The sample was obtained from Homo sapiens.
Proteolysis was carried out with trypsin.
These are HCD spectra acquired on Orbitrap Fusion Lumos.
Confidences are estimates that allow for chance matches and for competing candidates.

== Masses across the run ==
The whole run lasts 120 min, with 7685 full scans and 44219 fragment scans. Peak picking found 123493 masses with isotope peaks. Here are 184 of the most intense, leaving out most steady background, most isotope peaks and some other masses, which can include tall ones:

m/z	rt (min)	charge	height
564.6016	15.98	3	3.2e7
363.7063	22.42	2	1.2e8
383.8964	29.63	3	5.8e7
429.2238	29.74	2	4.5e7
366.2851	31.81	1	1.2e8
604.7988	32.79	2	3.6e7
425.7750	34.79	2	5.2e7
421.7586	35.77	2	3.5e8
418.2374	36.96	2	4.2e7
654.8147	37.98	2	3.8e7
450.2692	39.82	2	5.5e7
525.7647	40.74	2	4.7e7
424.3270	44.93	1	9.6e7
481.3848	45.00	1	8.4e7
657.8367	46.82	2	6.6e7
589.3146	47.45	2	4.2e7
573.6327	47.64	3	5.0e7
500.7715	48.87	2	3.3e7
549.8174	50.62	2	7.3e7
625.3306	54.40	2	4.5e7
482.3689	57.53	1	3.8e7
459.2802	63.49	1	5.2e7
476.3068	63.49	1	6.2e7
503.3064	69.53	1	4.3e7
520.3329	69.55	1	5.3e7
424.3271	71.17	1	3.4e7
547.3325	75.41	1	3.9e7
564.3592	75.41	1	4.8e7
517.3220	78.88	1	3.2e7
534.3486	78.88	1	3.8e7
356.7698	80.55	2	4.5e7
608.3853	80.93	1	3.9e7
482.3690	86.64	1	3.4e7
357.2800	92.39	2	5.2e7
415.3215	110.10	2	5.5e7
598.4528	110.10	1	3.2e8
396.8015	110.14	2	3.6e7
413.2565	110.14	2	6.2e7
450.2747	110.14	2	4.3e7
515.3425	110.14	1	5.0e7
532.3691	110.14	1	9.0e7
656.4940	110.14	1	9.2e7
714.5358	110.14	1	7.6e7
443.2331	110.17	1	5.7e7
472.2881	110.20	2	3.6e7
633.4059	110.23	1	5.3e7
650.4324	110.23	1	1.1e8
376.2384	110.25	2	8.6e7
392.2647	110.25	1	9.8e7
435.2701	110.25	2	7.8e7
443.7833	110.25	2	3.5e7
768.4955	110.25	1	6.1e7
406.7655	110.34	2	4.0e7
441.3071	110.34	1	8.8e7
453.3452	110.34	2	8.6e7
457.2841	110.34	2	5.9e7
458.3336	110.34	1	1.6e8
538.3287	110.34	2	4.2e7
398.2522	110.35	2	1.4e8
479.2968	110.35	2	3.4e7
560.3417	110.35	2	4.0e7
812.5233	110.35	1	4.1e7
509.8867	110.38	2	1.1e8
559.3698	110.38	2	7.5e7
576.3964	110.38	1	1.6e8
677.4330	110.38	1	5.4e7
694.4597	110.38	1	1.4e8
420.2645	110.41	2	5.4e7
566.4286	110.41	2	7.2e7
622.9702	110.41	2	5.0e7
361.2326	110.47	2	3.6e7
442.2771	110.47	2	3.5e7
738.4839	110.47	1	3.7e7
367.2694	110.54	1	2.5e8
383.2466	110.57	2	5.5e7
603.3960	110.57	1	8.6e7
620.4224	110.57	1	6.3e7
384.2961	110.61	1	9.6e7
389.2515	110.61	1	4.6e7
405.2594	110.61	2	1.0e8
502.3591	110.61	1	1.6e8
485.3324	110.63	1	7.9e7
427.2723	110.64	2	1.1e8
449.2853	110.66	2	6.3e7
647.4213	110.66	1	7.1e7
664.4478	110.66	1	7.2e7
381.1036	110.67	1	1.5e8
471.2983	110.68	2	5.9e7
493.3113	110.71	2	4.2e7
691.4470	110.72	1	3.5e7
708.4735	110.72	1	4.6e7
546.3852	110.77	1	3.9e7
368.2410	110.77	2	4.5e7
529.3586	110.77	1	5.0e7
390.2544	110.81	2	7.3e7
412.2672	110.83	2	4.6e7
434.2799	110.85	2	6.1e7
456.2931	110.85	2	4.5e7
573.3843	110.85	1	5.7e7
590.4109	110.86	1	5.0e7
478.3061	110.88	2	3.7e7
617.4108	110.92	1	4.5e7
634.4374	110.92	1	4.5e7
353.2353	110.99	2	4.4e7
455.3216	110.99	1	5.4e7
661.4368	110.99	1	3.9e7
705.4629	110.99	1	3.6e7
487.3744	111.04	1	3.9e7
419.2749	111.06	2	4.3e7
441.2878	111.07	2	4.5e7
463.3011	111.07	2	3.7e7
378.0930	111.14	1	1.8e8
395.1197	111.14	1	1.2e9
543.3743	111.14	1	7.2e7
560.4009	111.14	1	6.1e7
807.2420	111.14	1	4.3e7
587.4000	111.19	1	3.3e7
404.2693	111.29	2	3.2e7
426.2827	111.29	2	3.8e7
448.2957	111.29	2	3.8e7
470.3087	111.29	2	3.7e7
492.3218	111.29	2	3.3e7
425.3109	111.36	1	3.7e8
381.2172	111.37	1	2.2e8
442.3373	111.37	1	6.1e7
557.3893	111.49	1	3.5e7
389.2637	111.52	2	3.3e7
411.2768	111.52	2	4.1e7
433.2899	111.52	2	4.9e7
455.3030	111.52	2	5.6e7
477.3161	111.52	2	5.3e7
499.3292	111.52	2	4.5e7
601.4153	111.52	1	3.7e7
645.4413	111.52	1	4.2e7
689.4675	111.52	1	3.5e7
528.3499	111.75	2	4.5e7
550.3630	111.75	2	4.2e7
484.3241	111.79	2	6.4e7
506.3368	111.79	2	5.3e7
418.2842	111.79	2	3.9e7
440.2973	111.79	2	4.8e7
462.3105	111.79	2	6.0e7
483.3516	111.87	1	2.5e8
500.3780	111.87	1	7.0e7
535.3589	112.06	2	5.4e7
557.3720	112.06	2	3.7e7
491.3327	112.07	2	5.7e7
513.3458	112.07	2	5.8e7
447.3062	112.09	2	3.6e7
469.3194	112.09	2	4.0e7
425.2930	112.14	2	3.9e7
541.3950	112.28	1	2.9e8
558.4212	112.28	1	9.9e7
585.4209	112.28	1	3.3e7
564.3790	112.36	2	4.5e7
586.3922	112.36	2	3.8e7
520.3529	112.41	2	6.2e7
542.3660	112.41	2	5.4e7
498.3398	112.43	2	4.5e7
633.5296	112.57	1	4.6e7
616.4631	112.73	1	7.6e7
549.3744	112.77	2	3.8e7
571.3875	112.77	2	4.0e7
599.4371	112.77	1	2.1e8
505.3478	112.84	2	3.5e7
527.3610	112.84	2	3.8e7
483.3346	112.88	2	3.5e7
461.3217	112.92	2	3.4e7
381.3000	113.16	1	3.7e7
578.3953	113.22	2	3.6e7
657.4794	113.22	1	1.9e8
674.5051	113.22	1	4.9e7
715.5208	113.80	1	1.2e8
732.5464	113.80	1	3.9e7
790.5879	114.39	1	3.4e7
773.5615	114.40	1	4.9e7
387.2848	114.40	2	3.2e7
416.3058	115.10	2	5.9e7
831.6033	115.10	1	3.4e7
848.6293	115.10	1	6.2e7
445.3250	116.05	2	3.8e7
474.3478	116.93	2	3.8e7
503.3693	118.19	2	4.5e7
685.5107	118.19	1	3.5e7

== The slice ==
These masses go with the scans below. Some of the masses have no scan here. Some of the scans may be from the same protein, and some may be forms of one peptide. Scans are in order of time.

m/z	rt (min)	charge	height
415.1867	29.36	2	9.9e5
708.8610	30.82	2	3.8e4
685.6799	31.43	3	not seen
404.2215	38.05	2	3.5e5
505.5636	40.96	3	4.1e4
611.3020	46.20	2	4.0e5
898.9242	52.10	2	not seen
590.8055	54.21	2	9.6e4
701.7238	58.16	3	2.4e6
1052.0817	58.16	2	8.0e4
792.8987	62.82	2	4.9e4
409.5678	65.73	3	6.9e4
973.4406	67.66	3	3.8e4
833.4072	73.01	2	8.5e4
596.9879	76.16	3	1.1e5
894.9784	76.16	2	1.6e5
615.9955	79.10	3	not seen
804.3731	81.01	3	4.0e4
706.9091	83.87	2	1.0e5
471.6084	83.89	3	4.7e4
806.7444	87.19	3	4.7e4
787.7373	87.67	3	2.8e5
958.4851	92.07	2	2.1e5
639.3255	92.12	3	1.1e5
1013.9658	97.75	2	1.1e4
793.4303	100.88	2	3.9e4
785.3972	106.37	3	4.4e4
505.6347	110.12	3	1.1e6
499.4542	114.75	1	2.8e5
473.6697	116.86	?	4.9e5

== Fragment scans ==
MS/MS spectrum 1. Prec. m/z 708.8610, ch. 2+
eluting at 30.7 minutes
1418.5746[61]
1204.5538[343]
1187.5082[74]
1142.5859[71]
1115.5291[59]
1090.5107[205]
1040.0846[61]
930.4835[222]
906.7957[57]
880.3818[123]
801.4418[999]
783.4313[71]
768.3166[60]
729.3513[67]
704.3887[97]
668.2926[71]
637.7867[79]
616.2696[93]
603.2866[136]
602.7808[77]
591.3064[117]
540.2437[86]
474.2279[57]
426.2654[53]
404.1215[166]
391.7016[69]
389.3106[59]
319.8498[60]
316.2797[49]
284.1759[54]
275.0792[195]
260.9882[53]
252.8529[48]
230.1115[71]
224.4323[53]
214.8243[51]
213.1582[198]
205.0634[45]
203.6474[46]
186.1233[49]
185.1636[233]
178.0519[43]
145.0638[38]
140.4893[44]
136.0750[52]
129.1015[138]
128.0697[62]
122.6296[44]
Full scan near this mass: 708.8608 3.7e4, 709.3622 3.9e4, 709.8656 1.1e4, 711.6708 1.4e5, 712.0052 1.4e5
Assignment: LVNC(+57.02)EPIGTQASK (0.99)
Matched peaks: [(591.3064, "y6"), (704.3887, "y7 +I"), (801.4418, "y8 +P"), (930.4835, "y9 +E"), (1090.5107, "y10 +C(+57.02)"), (1204.5538, "y11 +N"), (602.7808, "y11++"), (213.1582, "b2 +LV"), (616.2696, "b5 +NC(+57.02)E"), (129.1015, "y1-H2O"), (783.4313, "y8-H2O"), (185.1636, "a2"), (230.1115, "internal TQ"), (275.0792, "internal NC(+57.02)"), (404.1215, "internal NC(+57.02)E")]

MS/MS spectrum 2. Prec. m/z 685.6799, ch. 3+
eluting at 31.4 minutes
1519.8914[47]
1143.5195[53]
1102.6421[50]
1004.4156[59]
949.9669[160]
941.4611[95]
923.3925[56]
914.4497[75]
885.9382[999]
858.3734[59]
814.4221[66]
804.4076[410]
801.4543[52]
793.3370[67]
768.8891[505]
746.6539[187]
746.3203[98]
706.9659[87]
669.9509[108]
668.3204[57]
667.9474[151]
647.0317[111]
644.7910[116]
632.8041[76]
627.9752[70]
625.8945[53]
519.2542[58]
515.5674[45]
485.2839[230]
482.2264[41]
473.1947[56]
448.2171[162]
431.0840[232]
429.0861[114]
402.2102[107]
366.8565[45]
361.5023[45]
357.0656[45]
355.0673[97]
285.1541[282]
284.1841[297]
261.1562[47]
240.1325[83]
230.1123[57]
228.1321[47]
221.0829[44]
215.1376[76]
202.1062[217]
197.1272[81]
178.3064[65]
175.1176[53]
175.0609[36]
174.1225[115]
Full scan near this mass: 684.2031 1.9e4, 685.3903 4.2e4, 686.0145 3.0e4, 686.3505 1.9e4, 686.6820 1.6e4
Assignment: (+57.02)-VQYAPERPGPQPTAETTR (0.35); else other (0.65)
Matched peaks: [(175.1176, "y1 +R"), (768.8891, "y14++"), (804.4076, "y15++ +A"), (885.9382, "y16++ +Y"), (949.9669, "y17++ +Q"), (285.1541, "b2 +(+57.02)-VQ"), (448.2171, "b3 +Y"), (519.2542, "b4 +A"), (941.4611, "y17-NH3++")]

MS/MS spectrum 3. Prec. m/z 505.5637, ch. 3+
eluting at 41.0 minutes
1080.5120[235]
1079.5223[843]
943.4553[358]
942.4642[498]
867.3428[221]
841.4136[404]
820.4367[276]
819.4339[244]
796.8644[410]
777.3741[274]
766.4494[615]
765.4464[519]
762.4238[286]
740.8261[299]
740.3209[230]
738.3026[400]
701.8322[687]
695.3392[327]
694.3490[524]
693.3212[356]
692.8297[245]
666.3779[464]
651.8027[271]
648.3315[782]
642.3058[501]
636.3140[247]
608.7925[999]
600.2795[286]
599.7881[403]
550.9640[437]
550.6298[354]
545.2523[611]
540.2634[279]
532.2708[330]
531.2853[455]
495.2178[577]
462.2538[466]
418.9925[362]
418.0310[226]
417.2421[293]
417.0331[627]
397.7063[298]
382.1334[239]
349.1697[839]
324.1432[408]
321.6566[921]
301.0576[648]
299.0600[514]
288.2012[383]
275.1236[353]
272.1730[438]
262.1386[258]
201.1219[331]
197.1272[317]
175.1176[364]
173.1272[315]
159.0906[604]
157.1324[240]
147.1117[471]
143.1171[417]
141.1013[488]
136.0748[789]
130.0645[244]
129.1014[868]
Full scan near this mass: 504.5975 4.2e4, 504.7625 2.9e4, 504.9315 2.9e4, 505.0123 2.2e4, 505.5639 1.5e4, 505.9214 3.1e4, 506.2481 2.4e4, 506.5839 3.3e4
Assignment: HEDINEEWISDK (0.99)
Matched peaks: [(147.1117, "y1 +K"), (262.1386, "y2 +D"), (349.1697, "y3 +S"), (462.2538, "y4 +I"), (648.3315, "y5 +W"), (777.3741, "y6 +E"), (382.1334, "b3 +HED"), (495.2178, "b4 +I"), (738.3026, "b6 +NE"), (867.3428, "b7 +E"), (129.1014, "y1-H2O"), (159.0906, "imm W")]

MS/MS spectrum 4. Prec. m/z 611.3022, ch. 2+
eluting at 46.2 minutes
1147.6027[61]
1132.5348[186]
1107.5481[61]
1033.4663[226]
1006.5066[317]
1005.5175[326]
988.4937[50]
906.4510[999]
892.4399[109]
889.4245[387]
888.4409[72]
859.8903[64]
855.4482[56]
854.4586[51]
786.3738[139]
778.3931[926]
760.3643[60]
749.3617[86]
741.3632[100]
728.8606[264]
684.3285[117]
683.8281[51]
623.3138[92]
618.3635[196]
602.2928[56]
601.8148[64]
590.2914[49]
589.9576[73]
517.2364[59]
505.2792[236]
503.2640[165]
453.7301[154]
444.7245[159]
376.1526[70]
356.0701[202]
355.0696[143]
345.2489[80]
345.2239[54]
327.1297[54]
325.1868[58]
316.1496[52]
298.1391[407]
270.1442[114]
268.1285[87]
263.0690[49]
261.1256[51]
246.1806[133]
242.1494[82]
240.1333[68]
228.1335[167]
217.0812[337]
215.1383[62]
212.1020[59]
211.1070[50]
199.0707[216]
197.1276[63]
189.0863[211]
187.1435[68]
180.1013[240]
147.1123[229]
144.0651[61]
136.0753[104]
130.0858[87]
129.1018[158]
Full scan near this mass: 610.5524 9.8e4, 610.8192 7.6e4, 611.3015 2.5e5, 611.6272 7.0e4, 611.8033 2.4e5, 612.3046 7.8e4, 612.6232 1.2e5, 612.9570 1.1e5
Assignment: DTVQC(+57.02)LC(+57.02)VVK (0.99)
Matched peaks: [(147.1123, "y1 +K"), (246.1806, "y2 +V"), (345.2489, "y3 +V"), (505.2792, "y4 +C(+57.02)"), (618.3635, "y5 +L"), (778.3931, "y6 +C(+57.02)"), (906.4510, "y7 +Q"), (453.7301, "y7++"), (1005.5175, "y8 +V"), (503.2640, "y8++"), (217.0812, "b2 +DT"), (316.1496, "b3 +V"), (129.1018, "y1-H2O"), (130.0858, "y1-NH3"), (889.4245, "y7-NH3"), (988.4937, "y8-NH3"), (199.0707, "b2-H2O"), (298.1391, "b3-H2O"), (189.0863, "a2"), (602.2928, "parent-H2O++"), (228.1335, "internal VQ")]
Apparently also in the isolation window: IM(+15.99)DPNIVGSEHYDVAR [z=3] - b2 261.1256, y3 345.2239, b3 376.1526, y5 623.3138, y9 1033.4663, y10 1132.5348

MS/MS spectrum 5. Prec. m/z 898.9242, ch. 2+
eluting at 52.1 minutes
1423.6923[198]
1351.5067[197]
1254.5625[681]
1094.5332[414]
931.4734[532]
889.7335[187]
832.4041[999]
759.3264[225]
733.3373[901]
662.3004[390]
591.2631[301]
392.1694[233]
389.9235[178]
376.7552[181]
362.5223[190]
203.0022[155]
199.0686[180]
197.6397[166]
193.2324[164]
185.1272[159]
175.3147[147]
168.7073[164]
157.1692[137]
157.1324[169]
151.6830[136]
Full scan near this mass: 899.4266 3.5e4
Assignment: AIETQC(+57.02)YVVAAAQC(+57.02)GR (0.99)
Matched peaks: [(392.1694, "y3 +C(+57.02)GR"), (591.2631, "y5 +AQ"), (662.3004, "y6 +A"), (733.3373, "y7 +A"), (832.4041, "y8 +V"), (931.4734, "y9 +V"), (1094.5332, "y10 +Y"), (1254.5625, "y11 +C(+57.02)"), (185.1272, "b2 +AI"), (157.1324, "a2")]

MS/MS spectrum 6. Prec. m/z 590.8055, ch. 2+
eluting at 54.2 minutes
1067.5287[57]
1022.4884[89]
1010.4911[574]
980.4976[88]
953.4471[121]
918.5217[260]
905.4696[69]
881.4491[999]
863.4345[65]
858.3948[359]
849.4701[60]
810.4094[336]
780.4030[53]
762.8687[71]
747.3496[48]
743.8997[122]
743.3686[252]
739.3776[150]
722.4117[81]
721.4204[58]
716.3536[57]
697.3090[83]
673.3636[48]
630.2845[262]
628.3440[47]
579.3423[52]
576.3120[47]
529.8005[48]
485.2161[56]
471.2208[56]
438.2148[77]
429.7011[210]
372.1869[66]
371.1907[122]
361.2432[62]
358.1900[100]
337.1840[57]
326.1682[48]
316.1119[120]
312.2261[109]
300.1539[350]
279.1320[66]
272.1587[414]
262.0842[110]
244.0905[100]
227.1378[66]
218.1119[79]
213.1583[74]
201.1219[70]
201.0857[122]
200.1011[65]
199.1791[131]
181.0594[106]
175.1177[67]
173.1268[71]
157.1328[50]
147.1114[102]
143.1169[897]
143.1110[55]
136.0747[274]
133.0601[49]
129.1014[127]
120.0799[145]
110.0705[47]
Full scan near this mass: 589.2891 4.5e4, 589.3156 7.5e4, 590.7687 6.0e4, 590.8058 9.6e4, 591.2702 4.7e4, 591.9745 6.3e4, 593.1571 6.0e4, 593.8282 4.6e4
Assignment: (+57.02)-IEAAC(+57.02)FATIK (0.55); else other (0.45)
Matched peaks: [(147.1114, "y1 +K"), (361.2432, "y3 +TI"), (579.3423, "y5 +FA"), (739.3776, "y6 +C(+57.02)"), (810.4094, "y7 +A"), (881.4491, "y8 +A"), (1010.4911, "y9 +E"), (300.1539, "b2 +(+57.02)-IE"), (371.1907, "b3 +A"), (129.1014, "y1-H2O"), (863.4345, "y8-H2O"), (143.1169, "a1"), (272.1587, "a2"), (201.0857, "internal EA"), (120.0799, "imm F")]

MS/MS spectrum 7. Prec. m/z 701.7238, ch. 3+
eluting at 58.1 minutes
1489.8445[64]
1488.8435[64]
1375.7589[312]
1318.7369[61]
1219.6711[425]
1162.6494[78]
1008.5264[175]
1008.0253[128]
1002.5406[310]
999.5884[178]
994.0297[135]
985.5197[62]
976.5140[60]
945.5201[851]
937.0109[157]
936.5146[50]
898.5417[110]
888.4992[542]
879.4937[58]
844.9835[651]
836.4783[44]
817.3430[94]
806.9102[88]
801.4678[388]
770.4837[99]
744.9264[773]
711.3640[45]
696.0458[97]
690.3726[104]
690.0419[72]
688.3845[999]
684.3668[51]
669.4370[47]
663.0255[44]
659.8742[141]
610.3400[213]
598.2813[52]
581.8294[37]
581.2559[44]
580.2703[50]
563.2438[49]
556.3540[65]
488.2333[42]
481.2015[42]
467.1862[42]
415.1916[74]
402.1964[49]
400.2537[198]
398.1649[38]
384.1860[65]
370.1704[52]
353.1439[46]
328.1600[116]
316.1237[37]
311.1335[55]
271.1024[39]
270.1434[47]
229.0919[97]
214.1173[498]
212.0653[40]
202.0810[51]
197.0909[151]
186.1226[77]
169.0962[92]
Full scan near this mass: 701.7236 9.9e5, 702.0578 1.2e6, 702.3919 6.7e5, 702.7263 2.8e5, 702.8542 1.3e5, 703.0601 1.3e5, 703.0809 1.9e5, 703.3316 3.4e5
Assignment: VNNSSLIGVGYTQTLRPGVK (0.99)
Matched peaks: [(400.2537, "y4"), (556.3540, "y5 +R"), (669.4370, "y6 +L"), (770.4837, "y7 +T"), (898.5417, "y8 +Q"), (999.5884, "y9 +T"), (1162.6494, "y10 +Y"), (581.8294, "y10++"), (1219.6711, "y11 +G"), (610.3400, "y11++"), (1318.7369, "y12 +V"), (659.8742, "y12++"), (1375.7589, "y13 +G"), (688.3845, "y13++"), (1488.8435, "y14 +I"), (744.9264, "y14++"), (801.4678, "y15++ +L"), (844.9835, "y16++ +S"), (888.4992, "y17++ +S"), (945.5201, "y18++ +N"), (1002.5406, "y19++ +N"), (214.1173, "b2 +VN"), (328.1600, "b3 +N"), (415.1916, "b4 +S"), (836.4783, "y16-NH3++"), (879.4937, "y17-H2O++"), (936.5146, "y18-H2O++"), (937.0109, "y18-NH3++"), (994.0297, "y19-NH3++"), (197.0909, "b2-NH3"), (311.1335, "b3-NH3"), (398.1649, "b4-NH3"), (598.2813, "b6-NH3"), (711.3640, "b7-NH3"), (186.1226, "a2"), (696.0458, "parent-NH3+++"), (202.0810, "internal NS"), (229.0919, "internal NN"), (316.1237, "internal NNS"), (402.1964, "internal NSSL"), (1489.8445, "y14 isotope")]

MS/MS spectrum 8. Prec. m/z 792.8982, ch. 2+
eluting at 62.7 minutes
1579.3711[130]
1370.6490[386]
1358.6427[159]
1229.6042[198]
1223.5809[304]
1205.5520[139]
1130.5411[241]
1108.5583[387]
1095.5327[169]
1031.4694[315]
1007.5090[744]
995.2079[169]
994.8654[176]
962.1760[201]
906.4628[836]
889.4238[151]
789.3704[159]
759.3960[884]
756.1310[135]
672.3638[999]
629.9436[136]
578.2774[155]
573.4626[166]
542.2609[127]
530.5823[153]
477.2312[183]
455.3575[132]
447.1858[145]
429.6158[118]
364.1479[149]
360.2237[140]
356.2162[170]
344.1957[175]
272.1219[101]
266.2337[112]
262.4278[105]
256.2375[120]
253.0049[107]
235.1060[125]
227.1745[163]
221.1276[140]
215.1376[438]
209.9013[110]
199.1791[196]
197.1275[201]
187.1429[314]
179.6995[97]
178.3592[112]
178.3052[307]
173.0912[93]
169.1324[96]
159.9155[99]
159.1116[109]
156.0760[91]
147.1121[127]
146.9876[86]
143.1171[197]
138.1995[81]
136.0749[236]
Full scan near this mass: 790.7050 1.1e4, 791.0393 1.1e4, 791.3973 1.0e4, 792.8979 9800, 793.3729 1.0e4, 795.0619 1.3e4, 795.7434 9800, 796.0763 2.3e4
Assignment: LTFDTTFSPNTGK(+27.99)K (0.85); else other (0.15)
Matched peaks: [(147.1121, "y1 +K"), (360.2237, "y3 +GK(+27.99)"), (672.3638, "y6 +PNT"), (759.3960, "y7 +S"), (906.4628, "y8 +F"), (1007.5090, "y9 +T"), (1108.5583, "y10 +T"), (1223.5809, "y11 +D"), (1370.6490, "y12 +F"), (215.1376, "b2 +LT"), (477.2312, "b4 +FD"), (578.2774, "b5 +T"), (197.1275, "b2-H2O"), (344.1957, "b3-H2O"), (187.1429, "a2"), (235.1060, "internal FS"), (364.1479, "internal TFD")]

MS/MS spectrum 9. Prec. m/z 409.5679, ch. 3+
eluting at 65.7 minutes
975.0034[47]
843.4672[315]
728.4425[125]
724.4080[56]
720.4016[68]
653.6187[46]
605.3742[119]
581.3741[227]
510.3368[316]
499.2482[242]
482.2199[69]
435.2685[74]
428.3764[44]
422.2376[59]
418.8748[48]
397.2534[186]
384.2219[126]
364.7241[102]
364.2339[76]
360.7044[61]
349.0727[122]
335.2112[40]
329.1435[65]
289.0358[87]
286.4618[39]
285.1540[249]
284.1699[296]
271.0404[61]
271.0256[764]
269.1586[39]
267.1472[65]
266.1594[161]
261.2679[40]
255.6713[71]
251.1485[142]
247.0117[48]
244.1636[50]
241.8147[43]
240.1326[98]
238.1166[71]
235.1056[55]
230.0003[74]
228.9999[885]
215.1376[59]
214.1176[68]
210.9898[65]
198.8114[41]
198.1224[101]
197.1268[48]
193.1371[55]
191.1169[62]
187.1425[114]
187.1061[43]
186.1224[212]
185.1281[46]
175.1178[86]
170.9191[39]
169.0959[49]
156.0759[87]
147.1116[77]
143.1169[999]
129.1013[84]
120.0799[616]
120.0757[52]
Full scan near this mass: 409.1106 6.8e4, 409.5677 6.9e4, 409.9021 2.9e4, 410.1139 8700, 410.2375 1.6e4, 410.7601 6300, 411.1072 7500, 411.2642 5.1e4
Assignment: (+57.02)-LNVDFALIHK (0.75); else other (0.25)
Matched peaks: [(147.1116, "y1 +K"), (284.1699, "y2 +H"), (397.2534, "y3 +I"), (510.3368, "y4 +L"), (255.6713, "y4++"), (581.3741, "y5 +A"), (728.4425, "y6 +F"), (364.7241, "y6++"), (843.4672, "y7 +D"), (422.2376, "y7++"), (285.1540, "b2 +(+57.02)-LN"), (384.2219, "b3 +V"), (499.2482, "b4 +D"), (129.1013, "y1-H2O"), (266.1594, "y2-H2O"), (267.1472, "b2-H2O"), (482.2199, "b4-NH3"), (143.1169, "a1"), (185.1281, "internal AL"), (186.1224, "internal NV-CO"), (214.1176, "internal NV"), (251.1485, "internal IH"), (329.1435, "internal NVD"), (364.2339, "internal LIH"), (435.2685, "internal ALIH"), (120.0799, "imm F")]

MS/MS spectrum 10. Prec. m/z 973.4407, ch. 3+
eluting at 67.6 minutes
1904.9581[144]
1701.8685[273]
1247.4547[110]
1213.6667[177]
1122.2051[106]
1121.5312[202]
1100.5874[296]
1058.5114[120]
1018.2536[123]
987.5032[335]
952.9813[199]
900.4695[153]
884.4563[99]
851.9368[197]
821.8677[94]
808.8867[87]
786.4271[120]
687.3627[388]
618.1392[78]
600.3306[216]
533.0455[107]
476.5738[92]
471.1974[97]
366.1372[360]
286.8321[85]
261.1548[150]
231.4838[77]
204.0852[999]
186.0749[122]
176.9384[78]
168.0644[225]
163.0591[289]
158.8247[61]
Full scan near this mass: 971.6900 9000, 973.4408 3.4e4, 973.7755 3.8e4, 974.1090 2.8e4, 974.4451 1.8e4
Assignment: NC(+57.02)TLLLSNVSPELGGK, carrying an N-glycan of composition HexNAc2Hex5 (+1216.423 Da) at an undetermined site (0.90)
Matched peaks: [(261.1548, "y3 +GGK"), (600.3306, "y6 +PEL"), (687.3627, "y7 +S"), (786.4271, "y8 +V"), (900.4695, "y9 +N"), (987.5032, "y10 +S"), (1100.5874, "y11 +L"), (1213.6667, "y12 +L"), (471.1974, "b4-H2O"), (168.0644, "HexNAc-2H2O oxonium"), (186.0749, "HexNAc-H2O oxonium"), (204.0852, "HexNAc oxonium"), (366.1372, "HexHexNAc oxonium"), (952.9813, "Y1++"), (1701.8685, "Y0"), (1904.9581, "Y1")]

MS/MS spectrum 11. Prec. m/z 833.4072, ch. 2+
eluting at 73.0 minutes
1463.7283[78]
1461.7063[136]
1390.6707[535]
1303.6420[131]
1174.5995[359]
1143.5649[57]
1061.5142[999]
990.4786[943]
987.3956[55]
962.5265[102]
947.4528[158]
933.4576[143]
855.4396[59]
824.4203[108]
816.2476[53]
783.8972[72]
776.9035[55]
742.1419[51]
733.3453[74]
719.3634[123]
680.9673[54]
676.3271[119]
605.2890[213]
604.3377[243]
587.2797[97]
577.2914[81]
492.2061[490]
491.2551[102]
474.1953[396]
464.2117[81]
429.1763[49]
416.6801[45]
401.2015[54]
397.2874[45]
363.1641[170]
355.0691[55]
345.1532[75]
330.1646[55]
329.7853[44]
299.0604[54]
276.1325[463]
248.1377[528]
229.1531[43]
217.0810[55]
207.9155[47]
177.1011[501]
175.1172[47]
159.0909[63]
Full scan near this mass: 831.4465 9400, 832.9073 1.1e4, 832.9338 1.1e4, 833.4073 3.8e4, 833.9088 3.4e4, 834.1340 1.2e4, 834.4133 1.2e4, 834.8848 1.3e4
Assignment: (+57.02)-FASEIAGVDDLGTTGR (0.85); else other (0.15)
Matched peaks: [(175.1172, "y1 +R"), (491.2551, "y5"), (604.3377, "y6 +L"), (719.3634, "y7 +D"), (933.4576, "y9 +VD"), (990.4786, "y10 +G"), (1061.5142, "y11 +A"), (1174.5995, "y12 +I"), (1303.6420, "y13 +E"), (1390.6707, "y14 +S"), (1461.7063, "y15 +A"), (276.1325, "b2 +(+57.02)-FA"), (363.1641, "b3 +S"), (492.2061, "b4 +E"), (605.2890, "b5 +I"), (676.3271, "b6 +A"), (733.3453, "b7 +G"), (345.1532, "b3-H2O"), (474.1953, "b4-H2O"), (587.2797, "b5-H2O"), (177.1011, "a1"), (248.1377, "a2"), (464.2117, "a4"), (577.2914, "a5"), (217.0810, "internal SE"), (330.1646, "internal SEI"), (401.2015, "internal ASEI")]

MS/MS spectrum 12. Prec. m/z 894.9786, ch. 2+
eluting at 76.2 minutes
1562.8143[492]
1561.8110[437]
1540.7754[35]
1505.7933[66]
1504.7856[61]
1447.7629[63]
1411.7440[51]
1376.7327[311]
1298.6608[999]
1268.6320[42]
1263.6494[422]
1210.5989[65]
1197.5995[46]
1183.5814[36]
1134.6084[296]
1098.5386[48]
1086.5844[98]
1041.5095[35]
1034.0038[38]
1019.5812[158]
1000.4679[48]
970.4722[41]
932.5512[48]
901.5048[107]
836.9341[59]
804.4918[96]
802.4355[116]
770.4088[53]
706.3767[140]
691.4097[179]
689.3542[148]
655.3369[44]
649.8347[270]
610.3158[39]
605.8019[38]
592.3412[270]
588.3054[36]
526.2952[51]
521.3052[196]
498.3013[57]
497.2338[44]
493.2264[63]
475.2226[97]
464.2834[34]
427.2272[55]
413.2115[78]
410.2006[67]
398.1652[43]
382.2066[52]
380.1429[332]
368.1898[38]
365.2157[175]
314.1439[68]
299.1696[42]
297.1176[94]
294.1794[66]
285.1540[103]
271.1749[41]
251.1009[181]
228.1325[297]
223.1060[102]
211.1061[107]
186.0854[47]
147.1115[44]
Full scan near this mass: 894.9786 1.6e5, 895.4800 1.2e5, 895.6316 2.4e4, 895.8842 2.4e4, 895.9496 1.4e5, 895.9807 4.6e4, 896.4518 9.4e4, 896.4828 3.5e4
Assignment: VQGGALEDSQLVAGVAFK (0.99)
Matched peaks: [(147.1115, "y1 +K"), (294.1794, "y2 +F"), (365.2157, "y3 +A"), (464.2834, "y4 +V"), (521.3052, "y5 +G"), (592.3412, "y6 +A"), (691.4097, "y7 +V"), (804.4918, "y8 +L"), (932.5512, "y9 +Q"), (1019.5812, "y10 +S"), (1134.6084, "y11 +D"), (1263.6494, "y12 +E"), (1376.7327, "y13 +L"), (1447.7629, "y14 +A"), (1504.7856, "y15 +G"), (1561.8110, "y16 +G"), (228.1325, "b2 +VQ"), (285.1540, "b3 +G"), (413.2115, "b5 +GA"), (526.2952, "b6 +L"), (655.3369, "b7 +E"), (1098.5386, "b11"), (1197.5995, "b12 +V"), (1268.6320, "b13 +A"), (211.1061, "b2-NH3"), (498.3013, "a6"), (186.0854, "internal QG"), (299.1696, "internal GGAL"), (314.1439, "internal QGGA"), (1505.7933, "y15 isotope"), (1562.8143, "y16 isotope")]

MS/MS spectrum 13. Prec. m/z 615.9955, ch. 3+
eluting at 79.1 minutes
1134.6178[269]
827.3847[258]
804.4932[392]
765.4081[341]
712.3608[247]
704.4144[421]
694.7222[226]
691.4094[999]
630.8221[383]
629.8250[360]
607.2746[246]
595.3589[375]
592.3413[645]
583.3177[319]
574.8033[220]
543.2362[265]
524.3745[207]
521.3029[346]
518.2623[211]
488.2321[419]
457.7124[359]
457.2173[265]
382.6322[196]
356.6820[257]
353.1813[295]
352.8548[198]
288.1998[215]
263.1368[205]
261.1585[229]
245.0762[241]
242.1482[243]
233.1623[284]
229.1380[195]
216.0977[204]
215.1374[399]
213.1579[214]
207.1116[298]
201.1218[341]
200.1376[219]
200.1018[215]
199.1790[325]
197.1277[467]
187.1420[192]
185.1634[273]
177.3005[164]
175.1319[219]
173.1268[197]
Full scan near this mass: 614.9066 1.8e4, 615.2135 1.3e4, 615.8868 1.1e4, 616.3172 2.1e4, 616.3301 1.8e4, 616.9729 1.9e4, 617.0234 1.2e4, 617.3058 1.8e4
Assignment: (+57.02)-VQGGALEDSQLVAGVAFK (0.25); else other (0.75)
Matched peaks: [(521.3029, "y5"), (261.1585, "y5++"), (592.3413, "y6 +A"), (691.4094, "y7 +V"), (804.4932, "y8 +L"), (1134.6178, "y11 +DSQ"), (583.3177, "b6"), (712.3608, "b7 +E"), (827.3847, "b8 +D"), (242.1482, "internal GAL")]

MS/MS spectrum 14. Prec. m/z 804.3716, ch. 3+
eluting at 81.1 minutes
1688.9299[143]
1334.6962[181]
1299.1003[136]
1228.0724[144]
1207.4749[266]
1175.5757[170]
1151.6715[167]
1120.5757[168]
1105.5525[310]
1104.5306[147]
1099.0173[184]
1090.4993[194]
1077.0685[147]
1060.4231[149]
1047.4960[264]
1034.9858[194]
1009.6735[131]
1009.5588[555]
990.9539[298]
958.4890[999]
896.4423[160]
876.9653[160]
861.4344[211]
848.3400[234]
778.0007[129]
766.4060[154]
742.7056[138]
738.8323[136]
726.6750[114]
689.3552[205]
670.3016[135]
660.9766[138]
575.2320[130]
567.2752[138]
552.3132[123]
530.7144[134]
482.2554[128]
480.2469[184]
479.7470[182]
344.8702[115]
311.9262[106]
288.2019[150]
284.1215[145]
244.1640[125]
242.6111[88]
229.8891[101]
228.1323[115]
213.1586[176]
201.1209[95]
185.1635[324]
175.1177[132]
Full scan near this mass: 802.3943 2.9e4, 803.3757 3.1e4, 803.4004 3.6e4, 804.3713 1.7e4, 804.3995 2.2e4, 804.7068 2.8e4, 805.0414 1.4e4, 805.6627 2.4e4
Assignment: (+57.02)-VDSDTLC(+57.02)TEEVFPTAGAGTDLR (0.30); else VDSD(+57.02)TLC(+57.02)TEEVFPTAGAGTDLR (0.05); else other (0.65)
Too few site-determining ions to place the modification firmly.
Matched peaks under the best match: [(175.1177, "y1 +R"), (288.2019, "y2 +L"), (689.3552, "y7"), (861.4344, "y9 +TA"), (958.4890, "y10 +P"), (479.7470, "y10++"), (1105.5525, "y11 +F"), (575.2320, "b5"), (848.3400, "b7 +LC(+57.02)"), (1207.4749, "b10 +TEE"), (670.3016, "b6-H2O"), (1060.4231, "b9-H2O"), (480.2469, "y10++ isotope")]

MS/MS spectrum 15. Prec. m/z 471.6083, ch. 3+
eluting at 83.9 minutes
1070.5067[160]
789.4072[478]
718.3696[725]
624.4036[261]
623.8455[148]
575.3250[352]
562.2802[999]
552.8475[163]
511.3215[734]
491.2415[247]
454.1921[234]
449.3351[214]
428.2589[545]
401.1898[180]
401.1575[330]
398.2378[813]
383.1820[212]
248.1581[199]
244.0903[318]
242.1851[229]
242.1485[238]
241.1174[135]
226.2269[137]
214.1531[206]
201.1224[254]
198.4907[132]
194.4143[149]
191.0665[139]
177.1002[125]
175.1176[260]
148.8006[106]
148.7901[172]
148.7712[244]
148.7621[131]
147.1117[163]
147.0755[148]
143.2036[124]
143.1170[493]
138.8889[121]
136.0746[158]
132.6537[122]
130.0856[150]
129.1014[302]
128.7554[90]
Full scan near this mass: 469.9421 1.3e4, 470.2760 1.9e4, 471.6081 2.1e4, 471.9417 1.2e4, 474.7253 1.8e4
Assignment: (+57.02)-IVQLLAGVADQTK (0.75); else other (0.25)
Matched peaks: [(147.1117, "y1 +K"), (248.1581, "y2 +T"), (491.2415, "y4 +DQ"), (562.2802, "y5 +A"), (718.3696, "y7 +GV"), (789.4072, "y8 +A"), (398.2378, "b3 +(+57.02)-IVQ"), (511.3215, "b4 +L"), (624.4036, "b5 +L"), (129.1014, "y1-H2O"), (130.0856, "y1-NH3"), (143.1170, "a1"), (242.1851, "a2"), (214.1531, "internal QL-CO"), (242.1485, "internal QL"), (244.0903, "internal DQ")]

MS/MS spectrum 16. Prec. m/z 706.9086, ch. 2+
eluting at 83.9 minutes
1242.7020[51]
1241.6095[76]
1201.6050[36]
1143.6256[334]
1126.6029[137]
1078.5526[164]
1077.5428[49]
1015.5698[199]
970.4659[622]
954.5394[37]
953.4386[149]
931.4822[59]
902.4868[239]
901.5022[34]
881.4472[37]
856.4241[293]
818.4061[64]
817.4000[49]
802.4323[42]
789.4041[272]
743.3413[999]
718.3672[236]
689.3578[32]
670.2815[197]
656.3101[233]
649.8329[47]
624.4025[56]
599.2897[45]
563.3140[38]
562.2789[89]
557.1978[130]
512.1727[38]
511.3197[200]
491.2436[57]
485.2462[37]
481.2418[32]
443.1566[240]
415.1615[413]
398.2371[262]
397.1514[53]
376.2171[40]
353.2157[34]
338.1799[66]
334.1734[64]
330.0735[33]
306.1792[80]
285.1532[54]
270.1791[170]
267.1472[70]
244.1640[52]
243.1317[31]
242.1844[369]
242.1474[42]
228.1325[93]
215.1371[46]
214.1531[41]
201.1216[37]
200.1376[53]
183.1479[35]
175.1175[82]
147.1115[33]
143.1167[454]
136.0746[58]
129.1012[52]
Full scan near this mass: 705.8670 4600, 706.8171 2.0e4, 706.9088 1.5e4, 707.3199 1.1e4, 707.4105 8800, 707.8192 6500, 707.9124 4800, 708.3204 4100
Assignment: (+57.02)-IVQLLAGVADQTK (0.85); else other (0.15)
Matched peaks: [(147.1115, "y1 +K"), (376.2171, "y3 +QT"), (491.2436, "y4 +D"), (562.2789, "y5 +A"), (718.3672, "y7 +GV"), (789.4041, "y8 +A"), (902.4868, "y9 +L"), (1015.5698, "y10 +L"), (1143.6256, "y11 +Q"), (1242.7020, "y12 +V"), (270.1791, "b2 +(+57.02)-IV"), (398.2371, "b3 +Q"), (511.3197, "b4 +L"), (624.4025, "b5 +L"), (129.1012, "y1-H2O"), (1126.6029, "y11-NH3"), (563.3140, "y11-H2O++"), (143.1167, "a1"), (242.1844, "a2"), (228.1325, "internal AGV"), (242.1474, "internal LAG")]

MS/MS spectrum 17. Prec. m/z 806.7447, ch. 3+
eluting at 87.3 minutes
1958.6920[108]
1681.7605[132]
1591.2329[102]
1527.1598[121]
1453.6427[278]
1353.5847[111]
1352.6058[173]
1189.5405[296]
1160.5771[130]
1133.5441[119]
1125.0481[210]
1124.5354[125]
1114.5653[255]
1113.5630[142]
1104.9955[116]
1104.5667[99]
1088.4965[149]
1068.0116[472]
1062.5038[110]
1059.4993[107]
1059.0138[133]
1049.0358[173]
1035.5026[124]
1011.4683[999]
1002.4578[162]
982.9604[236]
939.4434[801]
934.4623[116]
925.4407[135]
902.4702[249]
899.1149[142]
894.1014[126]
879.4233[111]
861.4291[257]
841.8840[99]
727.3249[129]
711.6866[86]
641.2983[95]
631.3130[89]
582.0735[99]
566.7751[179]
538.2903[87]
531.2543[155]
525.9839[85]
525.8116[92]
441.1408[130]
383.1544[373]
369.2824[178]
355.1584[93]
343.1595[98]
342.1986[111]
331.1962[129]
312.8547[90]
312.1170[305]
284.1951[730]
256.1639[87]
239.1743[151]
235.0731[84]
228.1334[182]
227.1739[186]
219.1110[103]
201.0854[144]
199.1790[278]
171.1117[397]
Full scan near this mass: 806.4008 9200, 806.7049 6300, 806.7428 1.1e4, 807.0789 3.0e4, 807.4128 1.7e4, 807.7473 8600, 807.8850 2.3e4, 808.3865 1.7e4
Assignment: VALIGSPVDLTYTYDH(+57.02)LGDSPK (0.50); else VALIGSPVDLTYTYDHLGD(+57.02)SPK (0.15); else VALIGSPVDLTYTYD(+57.02)HLGDSPK (0.10); else other (0.25)
Too few site-determining ions to place the modification firmly.
Matched peaks under the best match: [(331.1962, "y3 +SPK"), (1088.4965, "y9"), (1189.5405, "y10 +T"), (1352.6058, "y11 +Y"), (1453.6427, "y12 +T"), (727.3249, "y12++"), (1681.7605, "y14 +DL"), (939.4434, "y16++ +PV"), (982.9604, "y17++ +S"), (1011.4683, "y18++ +G"), (1068.0116, "y19++ +I"), (171.1117, "b2 +VA"), (284.1951, "b3 +L"), (1002.4578, "y18-H2O++"), (1059.0138, "y19-H2O++"), (1059.4993, "y19-NH3++"), (1035.5026, "b19-H2O++"), (199.1790, "internal LI-CO"), (227.1739, "internal LI")]

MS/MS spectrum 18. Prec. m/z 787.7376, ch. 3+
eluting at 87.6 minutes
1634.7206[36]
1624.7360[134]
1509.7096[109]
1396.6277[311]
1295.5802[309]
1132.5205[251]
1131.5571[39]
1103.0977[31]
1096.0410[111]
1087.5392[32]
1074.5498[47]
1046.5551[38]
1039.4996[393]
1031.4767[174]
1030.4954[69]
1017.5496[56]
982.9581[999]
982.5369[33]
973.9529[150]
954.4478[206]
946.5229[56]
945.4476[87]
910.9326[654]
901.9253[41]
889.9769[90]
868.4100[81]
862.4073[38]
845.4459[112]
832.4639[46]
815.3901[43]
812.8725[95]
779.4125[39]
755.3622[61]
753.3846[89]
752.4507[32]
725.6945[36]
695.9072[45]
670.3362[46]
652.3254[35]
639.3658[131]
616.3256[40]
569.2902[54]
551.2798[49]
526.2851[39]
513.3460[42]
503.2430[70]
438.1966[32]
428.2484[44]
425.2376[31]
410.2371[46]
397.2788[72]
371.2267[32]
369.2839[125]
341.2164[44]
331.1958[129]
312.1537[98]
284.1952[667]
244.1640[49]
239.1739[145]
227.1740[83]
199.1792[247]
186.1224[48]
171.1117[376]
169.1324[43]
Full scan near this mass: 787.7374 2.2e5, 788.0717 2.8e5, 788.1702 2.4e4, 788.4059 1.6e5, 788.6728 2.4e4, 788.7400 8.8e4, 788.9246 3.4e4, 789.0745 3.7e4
Assignment: VALIGSPVDLTYTYDHLGDSPK (0.99)
Matched peaks: [(244.1640, "y2 +PK"), (331.1958, "y3 +S"), (503.2430, "y5 +GD"), (616.3256, "y6 +L"), (753.3846, "y7 +H"), (868.4100, "y8 +D"), (1031.4767, "y9 +Y"), (1132.5205, "y10 +T"), (1295.5802, "y11 +Y"), (1396.6277, "y12 +T"), (1509.7096, "y13 +L"), (755.3622, "y13++"), (1624.7360, "y14 +D"), (812.8725, "y14++"), (862.4073, "y15++ +V"), (910.9326, "y16++ +P"), (954.4478, "y17++ +S"), (982.9581, "y18++ +G"), (1039.4996, "y19++ +I"), (1096.0410, "y20++ +L"), (1131.5571, "y21++ +A"), (171.1117, "b2 +VA"), (284.1952, "b3 +L"), (397.2788, "b4 +I"), (901.9253, "y16-H2O++"), (945.4476, "y17-H2O++"), (973.9529, "y18-H2O++"), (1030.4954, "y19-H2O++"), (369.2839, "a4"), (199.1792, "internal LI-CO"), (227.1740, "internal LI"), (312.1537, "internal PVD"), (371.2267, "internal LIGS"), (425.2376, "internal PVDL"), (526.2851, "internal PVDLT")]

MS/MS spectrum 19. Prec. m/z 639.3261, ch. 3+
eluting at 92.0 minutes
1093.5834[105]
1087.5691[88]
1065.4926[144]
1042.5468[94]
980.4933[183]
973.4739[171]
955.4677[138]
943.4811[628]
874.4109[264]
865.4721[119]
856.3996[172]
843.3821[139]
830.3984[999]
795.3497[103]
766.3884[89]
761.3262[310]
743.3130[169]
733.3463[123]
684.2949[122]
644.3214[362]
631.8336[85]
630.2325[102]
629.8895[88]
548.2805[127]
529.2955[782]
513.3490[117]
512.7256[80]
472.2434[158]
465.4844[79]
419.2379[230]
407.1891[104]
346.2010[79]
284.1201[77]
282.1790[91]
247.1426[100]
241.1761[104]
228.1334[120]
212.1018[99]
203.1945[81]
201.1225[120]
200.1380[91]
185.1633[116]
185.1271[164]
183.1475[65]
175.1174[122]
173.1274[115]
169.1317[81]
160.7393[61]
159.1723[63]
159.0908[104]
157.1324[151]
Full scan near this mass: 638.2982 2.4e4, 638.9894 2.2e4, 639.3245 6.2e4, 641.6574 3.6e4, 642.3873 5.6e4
Assignment: ISVGSDSDLVIWDPDAVK (0.90)
Matched peaks: [(529.2955, "y5"), (644.3214, "y6 +D"), (830.3984, "y7 +W"), (943.4811, "y8 +I"), (472.2434, "y8++"), (1042.5468, "y9 +V"), (201.1225, "b2 +IS"), (761.3262, "b8"), (874.4109, "b9 +L"), (973.4739, "b10 +V"), (407.1891, "y7-NH3++"), (282.1790, "b3-H2O"), (743.3130, "b8-H2O"), (856.3996, "b9-H2O"), (955.4677, "b10-H2O"), (173.1274, "a2"), (284.1201, "internal PDA"), (159.0908, "imm W")]

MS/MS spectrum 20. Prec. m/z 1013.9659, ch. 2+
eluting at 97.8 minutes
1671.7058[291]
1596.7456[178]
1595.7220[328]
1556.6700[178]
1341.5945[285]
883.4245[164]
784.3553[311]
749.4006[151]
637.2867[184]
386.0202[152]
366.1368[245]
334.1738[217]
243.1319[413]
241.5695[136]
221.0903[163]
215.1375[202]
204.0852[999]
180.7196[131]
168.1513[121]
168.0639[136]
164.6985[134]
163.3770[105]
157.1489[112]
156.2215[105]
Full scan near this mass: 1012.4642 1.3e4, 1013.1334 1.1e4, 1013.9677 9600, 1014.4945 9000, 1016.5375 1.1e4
Assignment: IELDTNDDDIVFEDFAR (0.90)
Matched peaks: [(637.2867, "y5"), (784.3553, "y6 +F"), (883.4245, "y7 +V"), (1341.5945, "y11"), (1556.6700, "y13 +TN"), (1671.7058, "y14 +D"), (243.1319, "b2 +IE"), (215.1375, "a2")]

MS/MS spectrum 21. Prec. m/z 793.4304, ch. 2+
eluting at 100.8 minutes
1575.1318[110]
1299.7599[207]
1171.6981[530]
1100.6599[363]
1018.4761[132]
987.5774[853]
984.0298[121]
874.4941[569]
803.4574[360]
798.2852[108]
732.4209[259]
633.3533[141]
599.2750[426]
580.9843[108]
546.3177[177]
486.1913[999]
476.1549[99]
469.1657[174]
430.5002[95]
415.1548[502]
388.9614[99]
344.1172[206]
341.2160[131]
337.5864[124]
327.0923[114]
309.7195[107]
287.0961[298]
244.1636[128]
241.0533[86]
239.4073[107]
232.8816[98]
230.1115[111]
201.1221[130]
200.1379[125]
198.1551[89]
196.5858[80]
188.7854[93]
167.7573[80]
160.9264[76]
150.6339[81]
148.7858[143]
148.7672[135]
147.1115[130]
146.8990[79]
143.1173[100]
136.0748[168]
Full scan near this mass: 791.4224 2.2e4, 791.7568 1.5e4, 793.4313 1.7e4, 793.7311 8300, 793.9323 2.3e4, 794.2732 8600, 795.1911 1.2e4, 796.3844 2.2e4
Assignment: (+57.02)-NDGAAILAAVSSIAQK (0.60); else ND(+57.02)GAAILAAVSSIAQK (0.10); else other (0.30)
Too few site-determining ions to place the modification firmly.
Matched peaks under the best match: [(147.1115, "y1 +K"), (546.3177, "y5"), (633.3533, "y6 +S"), (732.4209, "y7 +V"), (803.4574, "y8 +A"), (874.4941, "y9 +A"), (987.5774, "y10 +L"), (1100.6599, "y11 +I"), (1171.6981, "y12 +A"), (1299.7599, "y14 +GA"), (287.0961, "b2 +(+57.02)-ND"), (344.1172, "b3 +G"), (415.1548, "b4 +A"), (486.1913, "b5 +A"), (599.2750, "b6 +I"), (327.0923, "b3-NH3"), (469.1657, "b5-NH3"), (201.1221, "internal SI")]

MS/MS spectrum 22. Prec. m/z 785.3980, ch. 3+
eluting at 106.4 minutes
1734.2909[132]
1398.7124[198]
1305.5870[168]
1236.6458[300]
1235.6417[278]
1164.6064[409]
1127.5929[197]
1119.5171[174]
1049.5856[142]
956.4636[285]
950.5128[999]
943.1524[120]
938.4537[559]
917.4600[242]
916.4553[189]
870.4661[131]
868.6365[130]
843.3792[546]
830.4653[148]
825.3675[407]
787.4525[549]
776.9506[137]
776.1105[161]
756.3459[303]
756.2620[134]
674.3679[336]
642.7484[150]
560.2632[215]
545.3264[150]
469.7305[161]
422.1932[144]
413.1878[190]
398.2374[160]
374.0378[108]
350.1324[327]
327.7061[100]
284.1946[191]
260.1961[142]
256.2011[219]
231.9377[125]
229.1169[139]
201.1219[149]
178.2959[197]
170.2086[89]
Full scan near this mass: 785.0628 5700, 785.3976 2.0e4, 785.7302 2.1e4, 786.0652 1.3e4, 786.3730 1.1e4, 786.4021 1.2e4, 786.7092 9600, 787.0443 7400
Assignment: (+57.02)-IINDDQSLYADVYLEDGLIK (0.70); else other (0.30)
Matched peaks: [(260.1961, "y2 +IK"), (545.3264, "y5 +DGL"), (674.3679, "y6 +E"), (787.4525, "y7 +L"), (950.5128, "y8 +Y"), (1049.5856, "y9 +V"), (1164.6064, "y10 +D"), (1235.6417, "y11 +A"), (1398.7124, "y12 +Y"), (284.1946, "b2 +(+57.02)-II"), (398.2374, "b3 +N"), (756.3459, "b6 +DDQ"), (843.3792, "b7 +S"), (956.4636, "b8 +L"), (1119.5171, "b9 +Y"), (1305.5870, "b11 +AD"), (825.3675, "b7-H2O"), (938.4537, "b8-H2O"), (256.2011, "a2"), (201.1219, "internal SL"), (350.1324, "internal YAD"), (1236.6458, "y11 isotope")]

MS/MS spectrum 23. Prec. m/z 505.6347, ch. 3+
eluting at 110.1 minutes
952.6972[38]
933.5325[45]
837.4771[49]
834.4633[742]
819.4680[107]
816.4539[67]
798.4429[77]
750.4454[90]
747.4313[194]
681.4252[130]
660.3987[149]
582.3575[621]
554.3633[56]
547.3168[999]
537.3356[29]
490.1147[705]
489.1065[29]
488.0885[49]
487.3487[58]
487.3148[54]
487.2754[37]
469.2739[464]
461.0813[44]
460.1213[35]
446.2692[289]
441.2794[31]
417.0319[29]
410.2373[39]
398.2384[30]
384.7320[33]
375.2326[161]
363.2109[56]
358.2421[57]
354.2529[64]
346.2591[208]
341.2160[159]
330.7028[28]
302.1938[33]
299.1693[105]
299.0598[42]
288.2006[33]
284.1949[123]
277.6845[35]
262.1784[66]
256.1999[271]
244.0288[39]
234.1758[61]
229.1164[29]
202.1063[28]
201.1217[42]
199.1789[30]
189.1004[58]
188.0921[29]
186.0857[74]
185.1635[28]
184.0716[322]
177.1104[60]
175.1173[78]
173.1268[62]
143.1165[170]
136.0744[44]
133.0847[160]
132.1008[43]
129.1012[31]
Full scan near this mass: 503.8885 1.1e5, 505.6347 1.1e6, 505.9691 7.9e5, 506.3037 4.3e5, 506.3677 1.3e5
Assignment: IGGINSLLSKQAVSK (0.90)
Matched peaks: [(660.3987, "y6"), (330.7028, "y6++"), (747.4313, "y7 +S"), (341.2160, "b4"), (129.1012, "y1-H2O"), (750.4454, "b8-H2O"), (837.4771, "b9-H2O"), (547.3168, "b11-H2O++"), (143.1165, "a2"), (299.1693, "internal QAV")]

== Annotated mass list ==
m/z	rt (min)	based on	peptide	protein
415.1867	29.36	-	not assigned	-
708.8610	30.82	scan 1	LVNC(+57.02)EPIGTQASK	DST
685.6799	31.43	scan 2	(+57.02)-VQYAPERPGPQPTAETTR (only a guess)	ARRB1, if the peptide is right
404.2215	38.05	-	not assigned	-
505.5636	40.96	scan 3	HEDINEEWISDK	NDUFS1
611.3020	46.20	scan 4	DTVQC(+57.02)LC(+57.02)VVK	MAG
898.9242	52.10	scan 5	AIETQC(+57.02)YVVAAAQC(+57.02)GR	NIT1
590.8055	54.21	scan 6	(+57.02)-IEAAC(+57.02)FATIK (uncertain)	IDH3A, if the peptide is right
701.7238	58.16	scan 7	VNNSSLIGVGYTQTLRPGVK	VDAC2
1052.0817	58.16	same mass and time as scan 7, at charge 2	VNNSSLIGVGYTQTLRPGVK	VDAC2
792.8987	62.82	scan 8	LTFDTTFSPNTGK(+27.99)K	VDAC2
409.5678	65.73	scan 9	(+57.02)-LNVDFALIHK (uncertain)	PRPS1 (or a close relative), if the peptide is right
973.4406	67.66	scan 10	NC(+57.02)TLLLSNVSPELGGK plus an N-glycan of composition HexNAc2Hex5 (+1216.423 Da), site not determined	MAG
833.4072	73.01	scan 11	(+57.02)-FASEIAGVDDLGTTGR	NDUFS1
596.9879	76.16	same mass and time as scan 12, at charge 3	VQGGALEDSQLVAGVAFK	CCT7
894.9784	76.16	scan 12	VQGGALEDSQLVAGVAFK	CCT7
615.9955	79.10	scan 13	(+57.02)-VQGGALEDSQLVAGVAFK (only a guess)	CCT7, if the peptide is right
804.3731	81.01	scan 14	(+57.02)-VDSDTLC(+57.02)TEEVFPTAGAGTDLR (only a guess)	NDUFS1, if the peptide is right
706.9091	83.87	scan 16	(+57.02)-IVQLLAGVADQTK	SLC25A12
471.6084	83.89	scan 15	(+57.02)-IVQLLAGVADQTK (uncertain)	SLC25A12, if the peptide is right
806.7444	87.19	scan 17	VALIGSPVDLTYTYDH(+57.02)LGDSPK (only a guess)	NDUFS1, if the peptide is right
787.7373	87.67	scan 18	VALIGSPVDLTYTYDHLGDSPK	NDUFS1
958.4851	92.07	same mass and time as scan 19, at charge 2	ISVGSDSDLVIWDPDAVK	DPYSL3
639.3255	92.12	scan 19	ISVGSDSDLVIWDPDAVK	DPYSL3
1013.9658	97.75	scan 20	IELDTNDDDIVFEDFAR	ARRB1
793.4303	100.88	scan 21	(+57.02)-NDGAAILAAVSSIAQK (uncertain)	NDUFS1, if the peptide is right
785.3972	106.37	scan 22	(+57.02)-IINDDQSLYADVYLEDGLIK (uncertain)	CRMP1, if the peptide is right
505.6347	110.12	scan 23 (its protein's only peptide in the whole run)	IGGINSLLSKQAVSK	CFAP70 (rests on one peptide)
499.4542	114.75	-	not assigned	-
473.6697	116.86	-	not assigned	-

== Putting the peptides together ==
- Scans 3, 11 and 18: 3 peptides of NADH-ubiquinone oxidoreductase 75 kDa subunit, mitochondrial (NDUFS1, P28331). These scans cover residues 185-200, 278-289 and 429-450 of its 727 residues. Scans 14, 17 and 21 may belong here too.
- Scans 4 and 10: 2 peptides of Myelin-associated glycoprotein (MAG, P20916). These scans cover residues 99-114 and 426-435 of its 626 residues.
- Scans 7 and 8: 2 peptides of Non-selective voltage-gated ion channel VDAC2 (VDAC2, P45880). These scans cover residues 108-121 and 248-267 of its 294 residues.